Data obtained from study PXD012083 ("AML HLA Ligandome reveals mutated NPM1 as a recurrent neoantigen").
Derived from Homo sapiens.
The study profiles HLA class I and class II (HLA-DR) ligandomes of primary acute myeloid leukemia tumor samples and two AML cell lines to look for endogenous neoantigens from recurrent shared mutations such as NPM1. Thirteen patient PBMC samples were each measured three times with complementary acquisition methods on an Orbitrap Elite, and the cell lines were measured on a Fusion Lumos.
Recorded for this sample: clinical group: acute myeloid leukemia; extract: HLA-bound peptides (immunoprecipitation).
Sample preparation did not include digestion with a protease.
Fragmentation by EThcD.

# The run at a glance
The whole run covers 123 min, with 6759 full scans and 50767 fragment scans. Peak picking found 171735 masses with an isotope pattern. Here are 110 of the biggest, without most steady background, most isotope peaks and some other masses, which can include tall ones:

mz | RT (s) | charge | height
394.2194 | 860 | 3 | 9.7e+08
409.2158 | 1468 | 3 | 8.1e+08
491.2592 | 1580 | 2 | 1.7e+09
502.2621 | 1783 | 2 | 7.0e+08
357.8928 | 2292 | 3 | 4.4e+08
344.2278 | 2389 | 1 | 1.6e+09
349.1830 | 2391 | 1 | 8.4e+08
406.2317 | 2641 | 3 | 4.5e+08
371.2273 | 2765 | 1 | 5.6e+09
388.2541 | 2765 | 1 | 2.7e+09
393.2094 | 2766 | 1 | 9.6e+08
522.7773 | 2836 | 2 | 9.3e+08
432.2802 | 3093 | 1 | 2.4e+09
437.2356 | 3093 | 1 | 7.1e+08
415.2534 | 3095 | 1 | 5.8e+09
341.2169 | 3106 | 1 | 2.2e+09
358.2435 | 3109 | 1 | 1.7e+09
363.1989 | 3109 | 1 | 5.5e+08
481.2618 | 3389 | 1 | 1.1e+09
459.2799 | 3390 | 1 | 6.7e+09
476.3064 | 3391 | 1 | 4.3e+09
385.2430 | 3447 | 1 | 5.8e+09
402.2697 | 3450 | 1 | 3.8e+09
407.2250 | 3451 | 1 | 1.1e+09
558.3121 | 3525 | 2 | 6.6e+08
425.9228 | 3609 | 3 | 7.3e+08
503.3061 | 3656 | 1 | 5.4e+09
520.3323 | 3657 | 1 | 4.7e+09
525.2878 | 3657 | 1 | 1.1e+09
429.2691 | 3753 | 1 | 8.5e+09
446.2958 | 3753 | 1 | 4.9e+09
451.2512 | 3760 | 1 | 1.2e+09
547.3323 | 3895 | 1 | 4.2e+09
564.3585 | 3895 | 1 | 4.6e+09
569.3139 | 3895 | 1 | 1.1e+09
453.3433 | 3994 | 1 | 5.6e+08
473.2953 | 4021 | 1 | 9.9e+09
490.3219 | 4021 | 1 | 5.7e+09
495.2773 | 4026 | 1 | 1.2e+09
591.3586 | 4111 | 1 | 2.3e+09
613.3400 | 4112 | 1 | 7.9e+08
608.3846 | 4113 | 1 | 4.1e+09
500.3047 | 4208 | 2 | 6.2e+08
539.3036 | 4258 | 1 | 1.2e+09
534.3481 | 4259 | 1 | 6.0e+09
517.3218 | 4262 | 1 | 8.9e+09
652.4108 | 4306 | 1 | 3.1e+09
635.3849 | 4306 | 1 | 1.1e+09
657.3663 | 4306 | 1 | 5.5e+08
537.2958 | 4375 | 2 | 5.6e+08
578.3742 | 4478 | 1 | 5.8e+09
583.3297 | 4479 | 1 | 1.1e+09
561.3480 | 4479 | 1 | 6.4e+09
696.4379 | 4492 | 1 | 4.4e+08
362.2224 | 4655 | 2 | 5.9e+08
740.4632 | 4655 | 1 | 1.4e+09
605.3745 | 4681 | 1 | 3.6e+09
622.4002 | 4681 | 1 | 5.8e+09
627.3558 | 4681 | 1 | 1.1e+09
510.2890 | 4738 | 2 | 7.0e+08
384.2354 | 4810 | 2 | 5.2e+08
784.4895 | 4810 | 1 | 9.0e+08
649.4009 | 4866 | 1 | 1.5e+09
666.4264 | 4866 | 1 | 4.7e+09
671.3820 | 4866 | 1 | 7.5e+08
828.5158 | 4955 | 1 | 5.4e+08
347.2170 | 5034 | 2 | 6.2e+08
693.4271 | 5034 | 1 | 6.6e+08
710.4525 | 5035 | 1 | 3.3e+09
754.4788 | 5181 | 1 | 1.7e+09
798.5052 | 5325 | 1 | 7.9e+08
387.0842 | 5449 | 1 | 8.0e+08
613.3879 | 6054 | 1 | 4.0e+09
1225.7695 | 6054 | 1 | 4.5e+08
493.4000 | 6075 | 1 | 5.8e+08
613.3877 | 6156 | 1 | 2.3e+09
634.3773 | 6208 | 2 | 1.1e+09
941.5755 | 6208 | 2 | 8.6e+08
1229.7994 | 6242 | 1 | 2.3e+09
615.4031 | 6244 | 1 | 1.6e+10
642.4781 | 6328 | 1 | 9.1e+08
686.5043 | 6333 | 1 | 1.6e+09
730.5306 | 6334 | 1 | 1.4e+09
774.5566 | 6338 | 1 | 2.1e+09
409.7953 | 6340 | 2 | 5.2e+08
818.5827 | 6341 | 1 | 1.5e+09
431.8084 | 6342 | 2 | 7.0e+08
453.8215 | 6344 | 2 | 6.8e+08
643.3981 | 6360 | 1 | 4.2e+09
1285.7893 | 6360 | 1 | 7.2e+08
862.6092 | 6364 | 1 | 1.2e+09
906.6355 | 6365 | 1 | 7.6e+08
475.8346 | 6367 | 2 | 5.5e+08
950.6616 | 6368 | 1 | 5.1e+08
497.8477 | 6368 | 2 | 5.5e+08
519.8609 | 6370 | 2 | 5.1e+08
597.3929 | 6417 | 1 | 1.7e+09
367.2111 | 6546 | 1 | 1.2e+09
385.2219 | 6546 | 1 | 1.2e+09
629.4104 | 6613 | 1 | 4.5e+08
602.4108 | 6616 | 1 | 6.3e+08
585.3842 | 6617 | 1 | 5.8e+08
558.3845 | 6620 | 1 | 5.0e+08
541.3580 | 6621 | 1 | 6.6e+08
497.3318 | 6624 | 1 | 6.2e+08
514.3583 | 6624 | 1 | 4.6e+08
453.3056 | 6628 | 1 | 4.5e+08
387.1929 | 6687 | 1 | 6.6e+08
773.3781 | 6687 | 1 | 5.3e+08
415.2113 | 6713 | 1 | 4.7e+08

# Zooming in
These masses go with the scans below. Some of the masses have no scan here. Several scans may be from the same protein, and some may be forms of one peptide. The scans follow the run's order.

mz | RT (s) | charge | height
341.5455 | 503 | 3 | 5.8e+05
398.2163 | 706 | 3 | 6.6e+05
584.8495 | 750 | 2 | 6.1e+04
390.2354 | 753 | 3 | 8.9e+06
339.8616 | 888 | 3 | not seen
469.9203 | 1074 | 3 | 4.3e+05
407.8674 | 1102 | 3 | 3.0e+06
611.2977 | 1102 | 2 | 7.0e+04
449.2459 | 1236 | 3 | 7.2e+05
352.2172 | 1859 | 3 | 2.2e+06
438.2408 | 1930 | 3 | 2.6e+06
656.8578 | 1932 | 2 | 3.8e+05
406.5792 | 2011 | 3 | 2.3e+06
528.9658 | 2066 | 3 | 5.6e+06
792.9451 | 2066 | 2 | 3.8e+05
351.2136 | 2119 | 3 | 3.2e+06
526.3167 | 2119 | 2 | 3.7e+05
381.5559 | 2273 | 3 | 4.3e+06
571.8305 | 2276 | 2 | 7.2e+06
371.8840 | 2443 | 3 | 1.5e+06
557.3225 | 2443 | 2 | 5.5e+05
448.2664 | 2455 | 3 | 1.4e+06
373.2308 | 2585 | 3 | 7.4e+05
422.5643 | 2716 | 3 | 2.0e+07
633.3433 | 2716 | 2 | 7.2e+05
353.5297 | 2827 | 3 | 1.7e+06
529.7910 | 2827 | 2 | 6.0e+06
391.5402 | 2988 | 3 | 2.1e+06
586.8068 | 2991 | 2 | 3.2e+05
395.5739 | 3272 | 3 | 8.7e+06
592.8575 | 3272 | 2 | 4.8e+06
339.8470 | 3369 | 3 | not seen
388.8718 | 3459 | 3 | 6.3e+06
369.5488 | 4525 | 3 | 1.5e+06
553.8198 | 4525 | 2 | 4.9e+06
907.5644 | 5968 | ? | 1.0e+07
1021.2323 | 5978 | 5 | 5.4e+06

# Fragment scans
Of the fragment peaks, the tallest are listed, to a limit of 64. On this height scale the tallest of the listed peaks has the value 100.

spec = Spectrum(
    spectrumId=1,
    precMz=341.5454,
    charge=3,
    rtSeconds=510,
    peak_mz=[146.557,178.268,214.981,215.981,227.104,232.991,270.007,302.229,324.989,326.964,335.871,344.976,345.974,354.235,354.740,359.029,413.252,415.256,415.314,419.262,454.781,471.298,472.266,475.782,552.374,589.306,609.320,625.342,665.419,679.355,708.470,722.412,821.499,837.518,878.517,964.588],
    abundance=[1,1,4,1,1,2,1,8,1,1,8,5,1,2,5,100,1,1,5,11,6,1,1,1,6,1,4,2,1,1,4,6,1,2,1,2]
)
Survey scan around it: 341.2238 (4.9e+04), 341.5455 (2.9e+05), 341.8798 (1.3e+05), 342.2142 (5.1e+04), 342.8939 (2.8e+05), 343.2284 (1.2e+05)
Ions assigned:
m/z 625.342: y5
m/z 472.266: z4
m/z 609.320: z5 +H
m/z 722.412: z6 +L
m/z 878.517: z7 +R
m/z 302.229: c2 +KR
m/z 415.314: c3 +L
m/z 552.374: c4 +H
m/z 708.470: c5 +R
m/z 354.740: c5++
m/z 837.518: c6 +E
m/z 419.262: c6++
m/z 454.781: c7++ +A
m/z 335.871: p-NH3+++
Candidate sequences:
1. KRLHREAL [confident]

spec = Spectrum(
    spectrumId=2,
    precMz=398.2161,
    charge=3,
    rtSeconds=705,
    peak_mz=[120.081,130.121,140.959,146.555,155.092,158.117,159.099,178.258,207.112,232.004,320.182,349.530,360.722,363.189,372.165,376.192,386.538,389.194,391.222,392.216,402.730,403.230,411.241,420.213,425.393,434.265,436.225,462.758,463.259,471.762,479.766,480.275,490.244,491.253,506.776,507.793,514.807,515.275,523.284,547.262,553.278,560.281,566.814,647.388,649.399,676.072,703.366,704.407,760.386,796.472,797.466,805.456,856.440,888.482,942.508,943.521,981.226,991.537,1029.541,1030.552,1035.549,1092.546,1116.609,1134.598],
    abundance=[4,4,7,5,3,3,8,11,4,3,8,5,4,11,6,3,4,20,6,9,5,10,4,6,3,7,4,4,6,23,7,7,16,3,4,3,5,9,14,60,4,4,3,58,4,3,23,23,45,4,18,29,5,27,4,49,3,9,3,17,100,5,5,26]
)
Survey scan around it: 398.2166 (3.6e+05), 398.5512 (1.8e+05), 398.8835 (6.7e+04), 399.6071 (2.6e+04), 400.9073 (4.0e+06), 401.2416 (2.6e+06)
Ions assigned:
m/z 360.722: y6++
m/z 411.241: y7++ +T
m/z 479.766: y8++ +H
m/z 320.182: y8+++
m/z 523.284: y9++ +S
m/z 159.099: z1 +R
m/z 434.265: z3 +KF
m/z 647.388: z5 +RG
m/z 704.407: z6 +G
m/z 805.456: z7 +T
m/z 403.230: z7++
m/z 942.508: z8 +H
m/z 471.762: z8++
m/z 1029.541: z9 +S
m/z 515.275: z9++
m/z 372.165: b3 +FSH
m/z 436.225: b8++
m/z 389.194: c3 +FSH
m/z 490.244: c4 +T
m/z 547.262: c5 +G
m/z 703.366: c6 +R
m/z 760.386: c7 +G
m/z 888.482: c8 +K
m/z 1035.549: c9 +F
m/z 402.730: y7-NH3++
m/z 943.521: z8+H
m/z 1030.552: z9+H
m/z 207.112: a2
m/z 392.216: p-H2O+++
m/z 120.081: imm(F)
Candidate sequences:
1. FSHTGRGKFR [confident]

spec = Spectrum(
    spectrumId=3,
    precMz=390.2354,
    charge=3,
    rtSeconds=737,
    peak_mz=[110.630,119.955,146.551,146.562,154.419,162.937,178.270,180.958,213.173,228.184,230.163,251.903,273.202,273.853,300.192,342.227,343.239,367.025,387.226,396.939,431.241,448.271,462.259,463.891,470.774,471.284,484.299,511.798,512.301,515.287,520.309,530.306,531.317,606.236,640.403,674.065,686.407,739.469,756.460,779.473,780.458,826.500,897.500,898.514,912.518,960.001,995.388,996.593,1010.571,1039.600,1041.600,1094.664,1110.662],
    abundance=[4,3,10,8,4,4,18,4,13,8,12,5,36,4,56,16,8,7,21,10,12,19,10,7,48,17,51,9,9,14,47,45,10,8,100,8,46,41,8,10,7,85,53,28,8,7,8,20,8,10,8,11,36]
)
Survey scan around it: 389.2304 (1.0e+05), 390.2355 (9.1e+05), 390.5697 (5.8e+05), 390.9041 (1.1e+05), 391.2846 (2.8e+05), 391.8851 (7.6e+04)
Ions assigned:
m/z 230.163: z2 +VK
m/z 431.241: z4 +SN
m/z 530.306: z5 +V
m/z 686.407: z6 +R
m/z 897.500: z8 +NP
m/z 462.259: b8++
m/z 511.798: b9++ +V
m/z 273.202: c2 +RV
m/z 484.299: c4 +NP
m/z 640.403: c5 +R
m/z 739.469: c6 +V
m/z 826.500: c7 +S
m/z 470.774: c8++ +N
m/z 1039.600: c9 +V
m/z 520.309: c9++
m/z 531.317: z5+H
m/z 898.514: z8+H
m/z 228.184: a2
m/z 342.227: a3
m/z 512.301: b9++ iso1
Candidate sequences:
1. RVNPRVSNVK [confident]

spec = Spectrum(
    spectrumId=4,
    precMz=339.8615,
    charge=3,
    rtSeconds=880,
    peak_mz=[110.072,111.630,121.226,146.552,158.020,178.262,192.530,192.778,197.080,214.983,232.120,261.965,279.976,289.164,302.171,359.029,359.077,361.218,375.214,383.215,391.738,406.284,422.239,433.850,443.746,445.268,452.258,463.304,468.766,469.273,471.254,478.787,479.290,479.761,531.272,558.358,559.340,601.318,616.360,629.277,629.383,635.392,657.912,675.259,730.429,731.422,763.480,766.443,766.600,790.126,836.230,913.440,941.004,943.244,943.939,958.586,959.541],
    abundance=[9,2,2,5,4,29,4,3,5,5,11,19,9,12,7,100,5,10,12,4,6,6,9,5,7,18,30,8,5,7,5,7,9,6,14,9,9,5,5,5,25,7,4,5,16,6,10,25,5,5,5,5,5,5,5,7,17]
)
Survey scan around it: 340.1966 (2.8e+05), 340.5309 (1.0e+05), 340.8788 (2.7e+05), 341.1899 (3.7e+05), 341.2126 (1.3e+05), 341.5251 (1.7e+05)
Ions assigned:
m/z 730.429: z6
m/z 375.214: b6++
m/z 443.746: b7++ +H
m/z 289.164: c2 +DR
m/z 445.268: c3 +R
m/z 558.358: c4 +L
m/z 629.383: c5 +A
m/z 766.443: c6 +H
m/z 452.258: c7++ +H
m/z 731.422: b6-H2O
m/z 110.072: imm(H)
Candidate sequences:
1. DRRLAHHL [confident]

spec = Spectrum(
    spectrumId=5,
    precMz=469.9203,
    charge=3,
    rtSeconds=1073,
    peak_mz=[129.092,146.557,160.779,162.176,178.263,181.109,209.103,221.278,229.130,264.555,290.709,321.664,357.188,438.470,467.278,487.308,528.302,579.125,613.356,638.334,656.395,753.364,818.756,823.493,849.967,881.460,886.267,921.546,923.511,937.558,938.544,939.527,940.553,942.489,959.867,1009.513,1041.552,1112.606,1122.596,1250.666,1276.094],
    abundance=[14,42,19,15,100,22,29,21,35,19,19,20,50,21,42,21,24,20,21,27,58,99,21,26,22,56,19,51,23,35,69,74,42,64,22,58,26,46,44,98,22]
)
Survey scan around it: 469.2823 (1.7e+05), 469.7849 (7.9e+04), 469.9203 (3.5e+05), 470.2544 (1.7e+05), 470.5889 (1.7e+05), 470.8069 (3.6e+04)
Ions assigned:
m/z 487.308: y4
m/z 528.302: z5
m/z 656.395: z6 +K
m/z 942.489: z9 +NGD
m/z 1041.552: z10 +V
m/z 1112.606: z11 +A
m/z 209.103: b2 +HA
m/z 467.278: c5
m/z 638.334: c7 +NG
m/z 753.364: c8 +D
m/z 881.460: c9 +K
m/z 1009.513: c11 +GA
m/z 1122.596: c12 +L
m/z 1250.666: c13 +Q
m/z 181.109: a2
Candidate sequences:
1. HAAAVNGDKGALQR [confident]

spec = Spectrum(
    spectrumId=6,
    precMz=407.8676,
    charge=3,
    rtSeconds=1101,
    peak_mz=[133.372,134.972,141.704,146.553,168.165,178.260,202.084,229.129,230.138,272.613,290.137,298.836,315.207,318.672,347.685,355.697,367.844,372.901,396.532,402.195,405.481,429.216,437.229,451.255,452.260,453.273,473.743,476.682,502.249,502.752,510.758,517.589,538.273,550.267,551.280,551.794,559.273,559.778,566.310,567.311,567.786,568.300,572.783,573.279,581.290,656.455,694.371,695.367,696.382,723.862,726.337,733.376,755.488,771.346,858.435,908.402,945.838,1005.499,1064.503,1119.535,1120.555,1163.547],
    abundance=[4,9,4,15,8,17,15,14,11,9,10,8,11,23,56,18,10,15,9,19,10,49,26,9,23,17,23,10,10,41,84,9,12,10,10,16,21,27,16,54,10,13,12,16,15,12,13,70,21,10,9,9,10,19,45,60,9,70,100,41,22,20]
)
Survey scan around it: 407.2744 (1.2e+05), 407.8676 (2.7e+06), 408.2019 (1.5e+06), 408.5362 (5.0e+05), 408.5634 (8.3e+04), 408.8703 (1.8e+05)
Ions assigned:
m/z 355.697: y5++
m/z 437.229: y6++ +Y
m/z 510.758: y7++ +F
m/z 567.786: y8++ +N
m/z 315.207: z2 +RR
m/z 452.260: z3 +H
m/z 566.310: z4 +N
m/z 694.371: z5 +Q
m/z 347.685: z5++
m/z 429.216: z6++ +Y
m/z 502.752: z7++ +F
m/z 559.778: z8++ +N
m/z 202.084: b2 +SN
m/z 771.346: c6
m/z 908.402: c7 +H
m/z 1064.503: c8 +R
m/z 451.255: y3-NH3
m/z 502.249: y7-NH3++
m/z 559.273: y8-NH3++
m/z 453.273: z3+H
m/z 567.311: z4+H
m/z 858.435: z6+H
m/z 402.195: p-NH3+++
Candidate sequences:
1. SNFYQNHRR [confident]

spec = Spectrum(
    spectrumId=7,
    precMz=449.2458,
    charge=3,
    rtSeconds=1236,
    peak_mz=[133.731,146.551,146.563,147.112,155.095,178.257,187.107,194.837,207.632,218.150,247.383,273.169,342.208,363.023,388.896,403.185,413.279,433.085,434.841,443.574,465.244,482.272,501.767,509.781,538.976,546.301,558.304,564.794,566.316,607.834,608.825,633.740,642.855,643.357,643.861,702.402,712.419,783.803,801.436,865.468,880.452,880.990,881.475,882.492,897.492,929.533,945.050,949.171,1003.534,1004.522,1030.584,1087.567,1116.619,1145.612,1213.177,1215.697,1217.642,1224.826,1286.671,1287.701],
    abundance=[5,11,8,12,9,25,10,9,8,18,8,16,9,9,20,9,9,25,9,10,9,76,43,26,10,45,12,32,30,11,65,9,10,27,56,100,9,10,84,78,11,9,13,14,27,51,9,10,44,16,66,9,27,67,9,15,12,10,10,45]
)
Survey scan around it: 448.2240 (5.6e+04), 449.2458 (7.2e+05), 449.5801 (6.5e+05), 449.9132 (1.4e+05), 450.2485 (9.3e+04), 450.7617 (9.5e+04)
Ions assigned:
m/z 147.112: y1 +K
m/z 218.150: y2 +A
m/z 881.475: y7
m/z 509.781: y8++ +H
m/z 566.316: y9++ +I
m/z 546.301: z5
m/z 702.402: z6 +R
m/z 865.468: z7 +Y
m/z 501.767: z8++ +H
m/z 558.304: z9++ +I
m/z 607.834: z10++ +V
m/z 465.244: b4
m/z 564.794: b9++
m/z 482.272: c4
m/z 801.436: c6 +YR
m/z 929.533: c7 +K
m/z 1030.584: c8 +T
m/z 1145.612: c9 +D
m/z 608.825: c10++ +A
m/z 1003.534: z8+H
m/z 1116.619: z9+H
m/z 187.107: a2
m/z 443.574: p-NH3+++
Candidate sequences:
1. DVIHYRKTDAK [confident]

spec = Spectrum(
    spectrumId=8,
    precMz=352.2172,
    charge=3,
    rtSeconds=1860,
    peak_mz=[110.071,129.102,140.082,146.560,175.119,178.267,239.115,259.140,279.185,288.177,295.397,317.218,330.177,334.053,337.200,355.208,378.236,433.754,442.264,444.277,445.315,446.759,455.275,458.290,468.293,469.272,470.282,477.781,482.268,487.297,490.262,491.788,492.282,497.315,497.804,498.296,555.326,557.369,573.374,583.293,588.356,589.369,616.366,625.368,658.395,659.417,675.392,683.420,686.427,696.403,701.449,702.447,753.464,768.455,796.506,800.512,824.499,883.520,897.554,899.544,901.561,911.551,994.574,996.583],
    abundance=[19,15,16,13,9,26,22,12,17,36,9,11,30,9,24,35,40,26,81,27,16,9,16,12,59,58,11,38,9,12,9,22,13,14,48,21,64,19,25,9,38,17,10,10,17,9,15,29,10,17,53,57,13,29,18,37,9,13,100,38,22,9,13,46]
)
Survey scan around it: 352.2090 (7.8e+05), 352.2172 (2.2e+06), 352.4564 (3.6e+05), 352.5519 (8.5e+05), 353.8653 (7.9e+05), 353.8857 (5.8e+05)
Ions assigned:
m/z 175.119: y1 +R
m/z 588.356: z5
m/z 701.449: z6 +L
m/z 800.512: z7 +V
m/z 901.561: z8 +T
m/z 239.115: b2 +HT
m/z 355.208: c3 +HTV
m/z 468.293: c4 +L
m/z 555.326: c5 +S
m/z 683.420: c6 +K
m/z 796.506: c7 +L
m/z 897.554: c8 +T
m/z 259.140: y2-NH3
m/z 589.369: z5+H
m/z 702.447: z6+H
m/z 110.071: imm(H)
Candidate sequences:
1. HTVLSKLTR [confident]

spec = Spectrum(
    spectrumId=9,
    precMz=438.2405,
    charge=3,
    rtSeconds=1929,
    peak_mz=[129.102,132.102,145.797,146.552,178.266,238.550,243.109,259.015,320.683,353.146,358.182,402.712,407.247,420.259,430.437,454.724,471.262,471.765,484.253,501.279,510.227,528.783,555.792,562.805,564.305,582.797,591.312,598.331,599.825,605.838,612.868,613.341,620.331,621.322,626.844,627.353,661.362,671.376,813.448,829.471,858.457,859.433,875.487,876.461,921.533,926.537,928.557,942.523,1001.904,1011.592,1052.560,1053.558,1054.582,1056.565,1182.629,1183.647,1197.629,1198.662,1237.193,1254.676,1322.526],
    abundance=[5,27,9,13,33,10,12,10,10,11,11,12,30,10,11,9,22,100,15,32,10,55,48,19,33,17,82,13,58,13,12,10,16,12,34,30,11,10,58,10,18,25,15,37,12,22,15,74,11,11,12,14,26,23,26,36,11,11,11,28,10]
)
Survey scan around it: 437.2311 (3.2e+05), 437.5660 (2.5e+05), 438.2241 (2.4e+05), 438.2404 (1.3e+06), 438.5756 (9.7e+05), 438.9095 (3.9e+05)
Ions assigned:
m/z 132.102: y1 +L
m/z 829.471: y7
m/z 1198.662: y10 +QQL
m/z 599.825: y10++
m/z 813.448: z7
m/z 926.537: z8 +L
m/z 1054.582: z9 +Q
m/z 1182.629: z10 +Q
m/z 243.109: b2 +NQ
m/z 484.253: b4 +QL
m/z 320.683: b5++ +R
m/z 555.792: b9++
m/z 591.312: b10++ +A
m/z 501.279: c4
m/z 407.247: c6++ +RR
m/z 942.523: c7 +E
m/z 471.765: c7++
m/z 1056.565: c8 +N
m/z 528.783: c8++
m/z 564.305: c9++ +A
m/z 1183.647: z10+H
m/z 582.797: b10-NH3++
m/z 1197.629: c10-H
Candidate sequences:
1. NQQLRRENAAL [confident]

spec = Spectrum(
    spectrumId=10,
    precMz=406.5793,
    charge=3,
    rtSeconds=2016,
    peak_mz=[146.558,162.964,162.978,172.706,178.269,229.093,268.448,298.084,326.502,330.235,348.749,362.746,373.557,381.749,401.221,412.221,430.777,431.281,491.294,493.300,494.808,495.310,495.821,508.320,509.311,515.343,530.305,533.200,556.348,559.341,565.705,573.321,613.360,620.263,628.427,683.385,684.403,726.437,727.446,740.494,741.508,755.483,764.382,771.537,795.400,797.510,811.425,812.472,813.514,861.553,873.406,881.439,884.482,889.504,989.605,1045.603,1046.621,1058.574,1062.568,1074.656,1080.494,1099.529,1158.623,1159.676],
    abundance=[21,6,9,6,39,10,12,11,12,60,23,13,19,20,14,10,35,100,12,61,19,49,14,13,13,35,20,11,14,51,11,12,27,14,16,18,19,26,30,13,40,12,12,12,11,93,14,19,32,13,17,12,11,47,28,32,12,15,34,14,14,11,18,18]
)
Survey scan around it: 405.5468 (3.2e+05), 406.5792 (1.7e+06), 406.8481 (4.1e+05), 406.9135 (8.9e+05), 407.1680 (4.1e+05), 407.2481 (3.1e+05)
Ions assigned:
m/z 613.360: z5
m/z 726.437: z6 +L
m/z 889.504: z7 +Y
m/z 1045.603: z8 +R
m/z 330.235: c2 +RR
m/z 493.300: c3 +Y
m/z 381.749: c5++ +LR
m/z 861.553: c6 +V
m/z 431.281: c6++
m/z 989.605: c7 +Q
m/z 495.310: c7++
m/z 559.341: c8++ +Q
m/z 727.446: b5-H2O
Candidate sequences:
1. RRYLRVQQV [confident]

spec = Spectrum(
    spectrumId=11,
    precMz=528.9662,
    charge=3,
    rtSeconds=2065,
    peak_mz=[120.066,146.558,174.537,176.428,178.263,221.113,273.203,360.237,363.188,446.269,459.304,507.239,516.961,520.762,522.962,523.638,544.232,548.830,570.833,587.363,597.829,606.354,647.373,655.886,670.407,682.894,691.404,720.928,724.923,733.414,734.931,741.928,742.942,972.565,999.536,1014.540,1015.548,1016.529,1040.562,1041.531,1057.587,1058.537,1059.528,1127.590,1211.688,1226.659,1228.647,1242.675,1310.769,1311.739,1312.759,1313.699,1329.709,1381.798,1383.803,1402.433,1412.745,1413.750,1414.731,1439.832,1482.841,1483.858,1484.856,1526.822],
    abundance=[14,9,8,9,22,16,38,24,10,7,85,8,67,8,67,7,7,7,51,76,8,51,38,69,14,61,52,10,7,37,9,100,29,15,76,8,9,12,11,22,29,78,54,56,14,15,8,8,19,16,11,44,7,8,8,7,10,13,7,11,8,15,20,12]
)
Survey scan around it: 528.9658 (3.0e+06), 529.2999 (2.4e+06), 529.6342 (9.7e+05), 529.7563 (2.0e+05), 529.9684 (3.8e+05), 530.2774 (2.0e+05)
Ions assigned:
m/z 120.066: y1 +T
m/z 221.113: y2 +T
m/z 1015.548: y10
m/z 1242.675: y12 +VQ
m/z 1329.709: y13 +S
m/z 999.536: z10
m/z 1127.590: z11 +Q
m/z 1226.659: z12 +V
m/z 1313.699: z13 +S
m/z 1412.745: z14 +V
m/z 597.829: b11++
m/z 647.373: b12++ +V
m/z 682.894: b13++ +A
m/z 733.414: b14++ +T
m/z 273.203: c2 +RV
m/z 360.237: c3 +S
m/z 459.304: c4 +V
m/z 587.363: c5 +Q
m/z 972.565: c8 +RTQ
m/z 570.833: c10++ +AP
m/z 1211.688: c11 +A
m/z 606.354: c11++
m/z 1310.769: c12 +V
m/z 655.886: c12++
m/z 1381.798: c13 +A
m/z 691.404: c13++
m/z 1482.841: c14 +T
m/z 741.928: c14++
m/z 522.962: p-H2O+++
m/z 1413.750: z14 iso1
Candidate sequences:
1. RVSVQRTQAPAVATT [confident]

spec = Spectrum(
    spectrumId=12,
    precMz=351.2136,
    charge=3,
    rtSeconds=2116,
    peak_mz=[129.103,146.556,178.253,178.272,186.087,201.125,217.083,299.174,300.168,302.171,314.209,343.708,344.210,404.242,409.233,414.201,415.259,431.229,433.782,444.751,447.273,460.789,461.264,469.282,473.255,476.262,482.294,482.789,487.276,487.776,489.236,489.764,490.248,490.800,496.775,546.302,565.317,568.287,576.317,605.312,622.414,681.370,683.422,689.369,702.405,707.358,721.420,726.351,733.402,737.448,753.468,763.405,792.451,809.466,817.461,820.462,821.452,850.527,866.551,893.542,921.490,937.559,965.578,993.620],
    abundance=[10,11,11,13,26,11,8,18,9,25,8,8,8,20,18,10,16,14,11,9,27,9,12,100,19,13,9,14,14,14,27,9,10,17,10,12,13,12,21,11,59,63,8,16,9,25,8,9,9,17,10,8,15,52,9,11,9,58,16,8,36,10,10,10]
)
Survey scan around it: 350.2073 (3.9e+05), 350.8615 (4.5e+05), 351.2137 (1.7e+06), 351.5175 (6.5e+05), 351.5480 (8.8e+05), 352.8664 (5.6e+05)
Ions assigned:
m/z 753.468: y6
m/z 866.551: y7 +L
m/z 433.782: y7++
m/z 490.800: y8++ +N
m/z 622.414: z5
m/z 737.448: z6 +D
m/z 850.527: z7 +L
m/z 482.789: z8++ +N
m/z 186.087: b2 +AN
m/z 299.174: b3 +L
m/z 414.201: b4 +D
m/z 792.451: b7 +HIK
m/z 431.229: c4
m/z 568.287: c5 +H
m/z 681.370: c6 +I
m/z 809.466: c7 +K
m/z 937.559: c8 +K
m/z 469.282: c8++
m/z 482.294: y8-NH3++
m/z 965.578: z8+H
Candidate sequences:
1. ANLDHIKKL [confident]

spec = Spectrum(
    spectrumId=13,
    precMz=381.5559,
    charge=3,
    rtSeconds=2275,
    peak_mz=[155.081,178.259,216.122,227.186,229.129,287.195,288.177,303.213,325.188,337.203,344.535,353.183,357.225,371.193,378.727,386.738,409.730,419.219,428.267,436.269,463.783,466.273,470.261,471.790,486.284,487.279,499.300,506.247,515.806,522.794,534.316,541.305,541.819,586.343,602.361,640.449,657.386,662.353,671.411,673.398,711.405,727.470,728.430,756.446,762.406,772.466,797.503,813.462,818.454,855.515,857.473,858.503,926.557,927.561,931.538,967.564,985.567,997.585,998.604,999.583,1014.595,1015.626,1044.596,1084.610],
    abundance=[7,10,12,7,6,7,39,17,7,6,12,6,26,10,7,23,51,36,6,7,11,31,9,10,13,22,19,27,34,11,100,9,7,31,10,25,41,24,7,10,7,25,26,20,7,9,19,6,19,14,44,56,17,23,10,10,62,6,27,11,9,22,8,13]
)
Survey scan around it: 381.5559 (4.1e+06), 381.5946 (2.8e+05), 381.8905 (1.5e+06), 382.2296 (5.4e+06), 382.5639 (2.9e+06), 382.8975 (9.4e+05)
Ions assigned:
m/z 303.213: y2 +KR
m/z 602.361: y5 +VAE
m/z 673.398: y6 +A
m/z 337.203: y6++
m/z 772.466: y7 +V
m/z 386.738: y7++
m/z 436.269: y8++ +V
m/z 471.790: y9++ +A
m/z 287.195: z2 +KR
m/z 586.343: z5 +VAE
m/z 756.446: z7 +VA
m/z 378.727: z7++
m/z 855.515: z8 +V
m/z 428.267: z8++
m/z 926.557: z9 +A
m/z 463.783: z9++
m/z 997.585: z10 +A
m/z 499.300: z10++
m/z 371.193: b4
m/z 470.261: b5 +V
m/z 711.405: b8 +AVA
m/z 657.386: c7
m/z 728.430: c8 +A
m/z 857.473: c9 +E
m/z 985.567: c10 +K
m/z 927.561: z9+H
m/z 998.604: z10+H
m/z 353.183: b4-H2O
Candidate sequences:
1. EAAVVAVAEKR [confident]

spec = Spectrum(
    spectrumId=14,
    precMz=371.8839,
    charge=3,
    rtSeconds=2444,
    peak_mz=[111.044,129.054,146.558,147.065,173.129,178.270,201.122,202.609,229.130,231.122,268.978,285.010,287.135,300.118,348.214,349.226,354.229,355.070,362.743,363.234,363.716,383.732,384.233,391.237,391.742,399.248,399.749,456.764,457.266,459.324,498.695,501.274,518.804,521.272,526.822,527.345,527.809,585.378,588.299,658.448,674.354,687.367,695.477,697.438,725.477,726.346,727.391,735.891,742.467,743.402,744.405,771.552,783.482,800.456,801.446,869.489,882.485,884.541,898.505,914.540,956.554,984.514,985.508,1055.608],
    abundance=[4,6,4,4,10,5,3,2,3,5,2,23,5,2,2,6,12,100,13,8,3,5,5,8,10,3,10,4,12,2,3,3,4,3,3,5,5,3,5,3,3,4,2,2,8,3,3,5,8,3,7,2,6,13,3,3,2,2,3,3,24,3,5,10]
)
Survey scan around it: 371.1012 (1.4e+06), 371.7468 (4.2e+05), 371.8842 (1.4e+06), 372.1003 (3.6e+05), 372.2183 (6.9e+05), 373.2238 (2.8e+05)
Ions assigned:
m/z 697.438: y6
m/z 349.226: y6++
m/z 399.749: y7++ +T
m/z 457.266: y8++ +D
m/z 527.345: z4
m/z 391.742: z7++ +TPG
m/z 201.122: b2 +SI
m/z 588.299: c6
m/z 687.367: c7 +V
m/z 800.456: c8 +I
m/z 956.554: c9 +R
m/z 391.237: y7-NH3++
m/z 783.482: z7+H
m/z 898.505: z8+H
m/z 173.129: a2
Candidate sequences:
1. SIDTPGVIRR [confident]

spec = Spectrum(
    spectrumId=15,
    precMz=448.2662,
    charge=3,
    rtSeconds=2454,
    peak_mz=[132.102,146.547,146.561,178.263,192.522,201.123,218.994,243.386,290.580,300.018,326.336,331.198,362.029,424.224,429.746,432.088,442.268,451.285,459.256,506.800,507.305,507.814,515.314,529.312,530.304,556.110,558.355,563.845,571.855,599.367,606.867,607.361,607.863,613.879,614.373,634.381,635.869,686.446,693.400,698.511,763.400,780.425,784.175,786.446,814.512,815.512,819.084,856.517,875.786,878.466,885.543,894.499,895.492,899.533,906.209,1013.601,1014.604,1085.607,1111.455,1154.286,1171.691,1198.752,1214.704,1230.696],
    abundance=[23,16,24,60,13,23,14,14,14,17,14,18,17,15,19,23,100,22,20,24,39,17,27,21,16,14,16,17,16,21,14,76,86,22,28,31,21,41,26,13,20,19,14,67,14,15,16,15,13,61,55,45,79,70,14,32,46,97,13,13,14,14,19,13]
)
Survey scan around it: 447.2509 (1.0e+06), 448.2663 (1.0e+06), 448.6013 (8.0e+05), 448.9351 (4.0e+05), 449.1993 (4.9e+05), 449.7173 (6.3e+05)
Ions assigned:
m/z 451.285: y7++
m/z 515.314: y8++ +Q
m/z 571.855: y9++ +I
m/z 558.355: z4
m/z 686.446: z5 +K
m/z 814.512: z6 +Q
m/z 885.543: z7 +A
m/z 1013.601: z8 +Q
m/z 507.305: z8++
m/z 563.845: z9++ +I
m/z 599.367: z10++ +A
m/z 331.198: c3 +EAI
m/z 459.256: c4 +Q
m/z 786.446: c7 +AQK
m/z 899.533: c8 +I
m/z 1085.607: c9 +W
m/z 607.361: c10++ +K
m/z 506.800: y8-NH3++
m/z 815.512: z6+H
m/z 1014.604: z8+H
m/z 424.224: b4-H2O
m/z 442.268: p-H2O+++
m/z 607.863: c10++ iso1
Candidate sequences:
1. EAIQAQKIWKK [confident]

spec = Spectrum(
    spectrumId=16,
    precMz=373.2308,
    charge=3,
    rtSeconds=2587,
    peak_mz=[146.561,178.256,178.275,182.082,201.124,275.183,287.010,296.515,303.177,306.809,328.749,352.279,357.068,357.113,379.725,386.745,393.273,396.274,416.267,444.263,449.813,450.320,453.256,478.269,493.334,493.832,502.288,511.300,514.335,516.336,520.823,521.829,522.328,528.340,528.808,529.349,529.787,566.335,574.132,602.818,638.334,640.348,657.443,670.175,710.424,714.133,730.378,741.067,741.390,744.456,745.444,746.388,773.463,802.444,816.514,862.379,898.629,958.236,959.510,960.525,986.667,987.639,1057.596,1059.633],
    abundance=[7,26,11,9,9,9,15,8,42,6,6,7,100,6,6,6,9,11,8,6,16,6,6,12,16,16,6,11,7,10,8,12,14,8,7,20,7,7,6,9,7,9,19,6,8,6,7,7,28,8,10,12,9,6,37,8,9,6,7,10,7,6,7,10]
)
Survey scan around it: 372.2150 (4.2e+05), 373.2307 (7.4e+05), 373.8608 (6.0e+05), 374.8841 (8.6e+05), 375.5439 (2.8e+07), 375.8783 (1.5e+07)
Ions assigned:
m/z 478.269: y4
m/z 816.514: z7
m/z 303.177: c2 +ER
m/z 416.267: c3 +L
m/z 529.349: c4 +I
m/z 657.443: c5 +K
m/z 393.273: c6++ +K
m/z 898.629: c7 +L
m/z 449.813: c7++
m/z 493.334: c8++ +S
m/z 528.340: c4-H
m/z 493.832: c8++ iso1
Candidate sequences:
1. ERLIKKLSM [confident]

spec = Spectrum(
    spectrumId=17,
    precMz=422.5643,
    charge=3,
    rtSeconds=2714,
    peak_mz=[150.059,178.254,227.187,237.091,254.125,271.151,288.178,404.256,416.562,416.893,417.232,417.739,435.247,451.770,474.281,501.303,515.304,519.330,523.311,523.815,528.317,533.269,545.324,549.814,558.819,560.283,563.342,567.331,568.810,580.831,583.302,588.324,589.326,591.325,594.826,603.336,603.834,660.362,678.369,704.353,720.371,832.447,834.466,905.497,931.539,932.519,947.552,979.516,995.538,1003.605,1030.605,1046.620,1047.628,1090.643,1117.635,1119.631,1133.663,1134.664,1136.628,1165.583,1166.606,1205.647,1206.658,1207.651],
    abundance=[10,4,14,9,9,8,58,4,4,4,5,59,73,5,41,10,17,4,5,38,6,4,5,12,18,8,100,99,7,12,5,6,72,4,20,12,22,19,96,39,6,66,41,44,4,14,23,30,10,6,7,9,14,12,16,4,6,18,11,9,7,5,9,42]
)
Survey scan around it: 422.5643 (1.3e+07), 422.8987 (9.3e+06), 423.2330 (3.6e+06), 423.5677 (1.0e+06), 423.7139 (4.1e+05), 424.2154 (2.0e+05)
Ions assigned:
m/z 150.059: y1 +M
m/z 237.091: y2 +S
m/z 720.371: y6
m/z 995.538: y8 +FK
m/z 589.326: z5
m/z 704.353: z6 +D
m/z 832.447: z7 +K
m/z 979.516: z8 +F
m/z 271.151: b2 +NR
m/z 515.304: b8++
m/z 558.819: b9++ +S
m/z 288.178: c2 +NR
m/z 435.247: c3 +F
m/z 563.342: c4 +K
m/z 678.369: c5 +D
m/z 834.466: c6 +R
m/z 417.739: c6++
m/z 947.552: c7 +I
m/z 474.281: c7++
m/z 1046.620: c8 +V
m/z 523.815: c8++
m/z 1133.663: c9 +S
m/z 567.331: c9++
m/z 1136.628: z9+H
m/z 254.125: b2-NH3
m/z 549.814: b9-H2O++
m/z 416.562: p-H2O+++
m/z 416.893: p-NH3+++
Candidate sequences:
1. NRFKDRIVSM [confident]

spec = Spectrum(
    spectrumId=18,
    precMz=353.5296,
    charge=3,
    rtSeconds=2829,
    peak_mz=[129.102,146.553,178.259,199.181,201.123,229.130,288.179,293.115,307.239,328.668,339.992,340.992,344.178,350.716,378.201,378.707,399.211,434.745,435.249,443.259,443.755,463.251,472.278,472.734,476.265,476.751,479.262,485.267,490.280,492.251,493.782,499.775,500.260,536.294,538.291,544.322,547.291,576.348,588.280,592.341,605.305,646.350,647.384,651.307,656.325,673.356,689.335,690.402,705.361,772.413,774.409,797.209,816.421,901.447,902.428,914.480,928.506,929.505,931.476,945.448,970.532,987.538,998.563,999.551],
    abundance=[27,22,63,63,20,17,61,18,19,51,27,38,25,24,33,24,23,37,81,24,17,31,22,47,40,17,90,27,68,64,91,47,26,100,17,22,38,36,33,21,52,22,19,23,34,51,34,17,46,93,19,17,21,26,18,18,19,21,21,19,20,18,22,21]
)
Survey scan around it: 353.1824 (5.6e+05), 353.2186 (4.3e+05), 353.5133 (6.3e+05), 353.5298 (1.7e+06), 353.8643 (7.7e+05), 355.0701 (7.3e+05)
Ions assigned:
m/z 928.506: z8
m/z 656.325: b5
m/z 328.668: b5++
m/z 378.201: b6++ +V
m/z 434.745: b7++ +L
m/z 485.267: b8++ +T
m/z 288.179: c2 +NR
m/z 435.249: c3 +F
m/z 536.294: c4 +T
m/z 673.356: c5 +H
m/z 772.413: c6 +V
m/z 443.259: c7++ +L
m/z 493.782: c8++ +T
m/z 476.265: b8-H2O++
m/z 476.751: b8-NH3++
m/z 929.505: z8 iso1
Candidate sequences:
1. NRFTHVLTA [confident]

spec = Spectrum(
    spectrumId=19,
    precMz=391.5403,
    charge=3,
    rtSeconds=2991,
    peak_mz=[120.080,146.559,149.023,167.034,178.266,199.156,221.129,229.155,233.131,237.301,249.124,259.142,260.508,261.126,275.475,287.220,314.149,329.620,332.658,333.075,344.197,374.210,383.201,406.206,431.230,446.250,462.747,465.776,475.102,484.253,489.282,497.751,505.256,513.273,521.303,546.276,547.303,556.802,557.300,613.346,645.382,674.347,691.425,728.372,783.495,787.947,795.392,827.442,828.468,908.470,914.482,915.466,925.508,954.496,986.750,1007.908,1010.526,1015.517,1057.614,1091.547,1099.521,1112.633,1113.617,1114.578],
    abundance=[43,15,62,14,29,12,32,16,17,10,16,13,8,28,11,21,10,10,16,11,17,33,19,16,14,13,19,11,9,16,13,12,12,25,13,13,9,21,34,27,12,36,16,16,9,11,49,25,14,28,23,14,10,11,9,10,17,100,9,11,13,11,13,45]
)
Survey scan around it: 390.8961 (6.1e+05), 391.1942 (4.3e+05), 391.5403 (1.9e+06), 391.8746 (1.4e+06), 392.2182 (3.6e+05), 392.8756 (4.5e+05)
Ions assigned:
m/z 674.347: y6
m/z 406.206: y7++ +H
m/z 462.747: y8++ +L
m/z 513.273: y9++ +T
m/z 446.250: z4
m/z 795.392: z7 +HPD
m/z 908.470: z8 +L
m/z 249.124: b2 +FT
m/z 613.346: c5
m/z 728.372: c6 +D
m/z 827.442: c7 +V
m/z 914.482: c8 +S
m/z 1015.517: c9 +T
m/z 259.142: y2-NH3
m/z 1010.526: z9+H
m/z 344.197: b3-H2O
m/z 221.129: a2
m/z 120.080: imm(F)
Candidate sequences:
1. FTLHPDVSTR [confident]

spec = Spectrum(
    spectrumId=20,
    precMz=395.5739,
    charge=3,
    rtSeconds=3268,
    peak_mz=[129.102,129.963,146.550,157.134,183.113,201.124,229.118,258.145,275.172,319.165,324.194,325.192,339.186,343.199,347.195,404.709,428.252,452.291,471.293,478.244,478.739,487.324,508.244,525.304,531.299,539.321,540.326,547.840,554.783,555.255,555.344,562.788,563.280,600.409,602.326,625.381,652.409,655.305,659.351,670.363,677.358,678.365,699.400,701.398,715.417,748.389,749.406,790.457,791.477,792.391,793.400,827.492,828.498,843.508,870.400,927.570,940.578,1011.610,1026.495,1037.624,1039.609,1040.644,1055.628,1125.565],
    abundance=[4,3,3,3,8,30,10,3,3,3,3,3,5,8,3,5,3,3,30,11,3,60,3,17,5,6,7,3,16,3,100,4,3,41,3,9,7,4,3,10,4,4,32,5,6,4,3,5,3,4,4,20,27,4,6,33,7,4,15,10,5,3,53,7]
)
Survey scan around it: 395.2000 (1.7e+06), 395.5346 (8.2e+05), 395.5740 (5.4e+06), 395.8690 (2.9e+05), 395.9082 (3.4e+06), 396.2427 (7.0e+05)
Ions assigned:
m/z 275.172: y2 +QK
m/z 471.293: y4 +PV
m/z 715.417: y6 +IM
m/z 843.508: y7 +K
m/z 699.400: z6
m/z 827.492: z7 +K
m/z 940.578: z8 +L
m/z 229.118: b2 +EV
m/z 487.324: c4
m/z 600.409: c5 +I
m/z 828.498: c7 +MP
m/z 927.570: c8 +V
m/z 1055.628: c9 +Q
m/z 129.102: y1-H2O
m/z 258.145: y2-NH3
m/z 324.194: b3-H2O
m/z 452.291: b4-H2O
m/z 201.124: a2
Candidate sequences:
1. EVLKIMPVQK [confident]

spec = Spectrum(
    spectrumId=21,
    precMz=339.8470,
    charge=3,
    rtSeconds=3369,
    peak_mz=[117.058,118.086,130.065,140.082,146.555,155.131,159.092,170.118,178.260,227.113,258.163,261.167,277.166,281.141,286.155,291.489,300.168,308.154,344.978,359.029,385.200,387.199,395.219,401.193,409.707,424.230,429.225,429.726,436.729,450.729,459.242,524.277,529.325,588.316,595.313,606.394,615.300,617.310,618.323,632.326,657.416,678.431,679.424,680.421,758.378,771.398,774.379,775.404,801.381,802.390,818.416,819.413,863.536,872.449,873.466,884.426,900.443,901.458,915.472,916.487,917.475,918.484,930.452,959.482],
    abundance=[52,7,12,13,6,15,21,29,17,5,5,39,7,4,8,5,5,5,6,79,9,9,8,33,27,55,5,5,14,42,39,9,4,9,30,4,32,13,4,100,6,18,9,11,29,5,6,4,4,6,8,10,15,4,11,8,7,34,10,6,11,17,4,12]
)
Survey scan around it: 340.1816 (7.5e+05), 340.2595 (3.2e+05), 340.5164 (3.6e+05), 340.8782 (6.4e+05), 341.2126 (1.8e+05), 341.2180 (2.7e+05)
Ions assigned:
m/z 118.086: y1 +V
m/z 524.277: z4
m/z 595.313: z5 +A
m/z 758.378: z6 +Y
m/z 615.300: b5
m/z 308.154: b5++
m/z 801.381: b6 +W
m/z 401.193: b6++
m/z 900.443: b7 +V
m/z 450.729: b7++
m/z 261.167: c2 +SR
m/z 424.230: c3 +Y
m/z 632.326: c5 +AH
m/z 409.707: c6++ +W
m/z 917.475: c7 +V
m/z 459.242: c7++
m/z 227.113: b2-NH3
m/z 872.449: a7
m/z 258.163: int WV-CO
m/z 286.155: int WV
m/z 159.092: imm(W)
Candidate sequences:
1. SRYAHWVV [confident]

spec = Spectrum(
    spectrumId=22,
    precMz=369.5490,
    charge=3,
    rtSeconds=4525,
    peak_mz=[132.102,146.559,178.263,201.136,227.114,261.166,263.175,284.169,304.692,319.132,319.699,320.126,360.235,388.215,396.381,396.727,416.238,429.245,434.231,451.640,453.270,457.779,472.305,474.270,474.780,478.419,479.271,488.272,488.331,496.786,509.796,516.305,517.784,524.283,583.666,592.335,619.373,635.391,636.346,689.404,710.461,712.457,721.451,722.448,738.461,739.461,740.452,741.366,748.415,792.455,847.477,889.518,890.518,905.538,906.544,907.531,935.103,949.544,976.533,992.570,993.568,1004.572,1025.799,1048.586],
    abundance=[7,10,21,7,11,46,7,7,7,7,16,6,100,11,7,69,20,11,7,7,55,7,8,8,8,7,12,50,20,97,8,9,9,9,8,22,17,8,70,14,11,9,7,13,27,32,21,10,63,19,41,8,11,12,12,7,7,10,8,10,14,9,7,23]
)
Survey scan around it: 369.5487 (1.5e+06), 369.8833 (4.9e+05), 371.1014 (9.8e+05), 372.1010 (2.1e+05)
Ions assigned:
m/z 132.102: y1 +L
m/z 635.391: y5
m/z 472.305: z4
m/z 619.373: z5 +F
m/z 748.415: z6 +E
m/z 847.477: z7 +V
m/z 388.215: b6++
m/z 488.272: b8++ +LS
m/z 261.166: c2 +SR
m/z 360.235: c3 +V
m/z 636.346: c5 +EF
m/z 792.455: c6 +R
m/z 396.727: c6++
m/z 905.538: c7 +L
m/z 453.270: c7++
m/z 992.570: c8 +S
m/z 496.786: c8++
m/z 227.114: b2-NH3
m/z 479.271: b8-H2O++
m/z 906.544: c7 iso1
Candidate sequences:
1. SRVEFRLSL [confident]

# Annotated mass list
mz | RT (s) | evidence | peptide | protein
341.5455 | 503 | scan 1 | KRLHREAL | MCM4
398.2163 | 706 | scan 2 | FSHTGRGKFR | MCM4
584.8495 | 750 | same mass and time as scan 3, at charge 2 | RVNPRVSNVK | MCM4
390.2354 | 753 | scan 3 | RVNPRVSNVK | MCM4
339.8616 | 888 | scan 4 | DRRLAHHL | MCM4
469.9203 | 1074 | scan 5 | HAAAVNGDKGALQR | INVS
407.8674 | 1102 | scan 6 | SNFYQNHRR | TMEM30A
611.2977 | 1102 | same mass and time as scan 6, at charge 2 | SNFYQNHRR | TMEM30A
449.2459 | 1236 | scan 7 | DVIHYRKTDAK | MCM4
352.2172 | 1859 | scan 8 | HTVLSKLTR | MID1IP1
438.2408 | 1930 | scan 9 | NQQLRRENAAL | ATF6B
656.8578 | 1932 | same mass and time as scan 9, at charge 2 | NQQLRRENAAL | ATF6B
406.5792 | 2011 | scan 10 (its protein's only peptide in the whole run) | RRYLRVQQV | NFKBIL1 (rests on one peptide)
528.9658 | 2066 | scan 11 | RVSVQRTQAPAVATT | RPS2
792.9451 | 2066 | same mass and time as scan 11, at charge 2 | RVSVQRTQAPAVATT | RPS2
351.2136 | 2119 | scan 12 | ANLDHIKKL | LARP4B
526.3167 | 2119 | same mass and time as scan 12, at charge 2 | ANLDHIKKL | LARP4B
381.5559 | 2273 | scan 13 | EAAVVAVAEKR | SELENOH
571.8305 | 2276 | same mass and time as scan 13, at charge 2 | EAAVVAVAEKR | SELENOH
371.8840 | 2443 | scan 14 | SIDTPGVIRR | SIN3B
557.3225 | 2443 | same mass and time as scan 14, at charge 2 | SIDTPGVIRR | SIN3B
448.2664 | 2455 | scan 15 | EAIQAQKIWKK | BRD8
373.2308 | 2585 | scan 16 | ERLIKKLSM | PDCL
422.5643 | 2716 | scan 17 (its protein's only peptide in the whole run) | NRFKDRIVSM | STAG1 (rests on one peptide)
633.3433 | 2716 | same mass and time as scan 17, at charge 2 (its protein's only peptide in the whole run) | NRFKDRIVSM | STAG1 (rests on one peptide)
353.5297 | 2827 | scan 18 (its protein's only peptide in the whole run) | NRFTHVLTA | FLAD1 (rests on one peptide)
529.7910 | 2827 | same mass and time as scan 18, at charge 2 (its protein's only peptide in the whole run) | NRFTHVLTA | FLAD1 (rests on one peptide)
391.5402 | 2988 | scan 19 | FTLHPDVSTR | HDAC3
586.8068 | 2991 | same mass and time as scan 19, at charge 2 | FTLHPDVSTR | HDAC3
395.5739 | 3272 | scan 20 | EVLKIMPVQK | RPS2
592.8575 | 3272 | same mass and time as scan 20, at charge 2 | EVLKIMPVQK | RPS2
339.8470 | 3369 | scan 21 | SRYAHWVV | TNPO1 (or a close relative)
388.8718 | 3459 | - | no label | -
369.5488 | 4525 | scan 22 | SRVEFRLSL | MTO1
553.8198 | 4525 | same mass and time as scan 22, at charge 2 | SRVEFRLSL | MTO1
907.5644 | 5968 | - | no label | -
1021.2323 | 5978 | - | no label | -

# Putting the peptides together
- Scans 1, 2, 3, 4 and 7: 5 peptides of DNA replication licensing factor MCM4 (MCM4, P33991). These scans cover residues 400-409, 417-427, 492-501, 659-666 and 762-769 of its 863 residues.
- Scans 11 and 20: 2 peptides of Small ribosomal subunit protein uS5 (RPS2, P15880). These scans cover residues 105-114 and 279-293 of its 293 residues.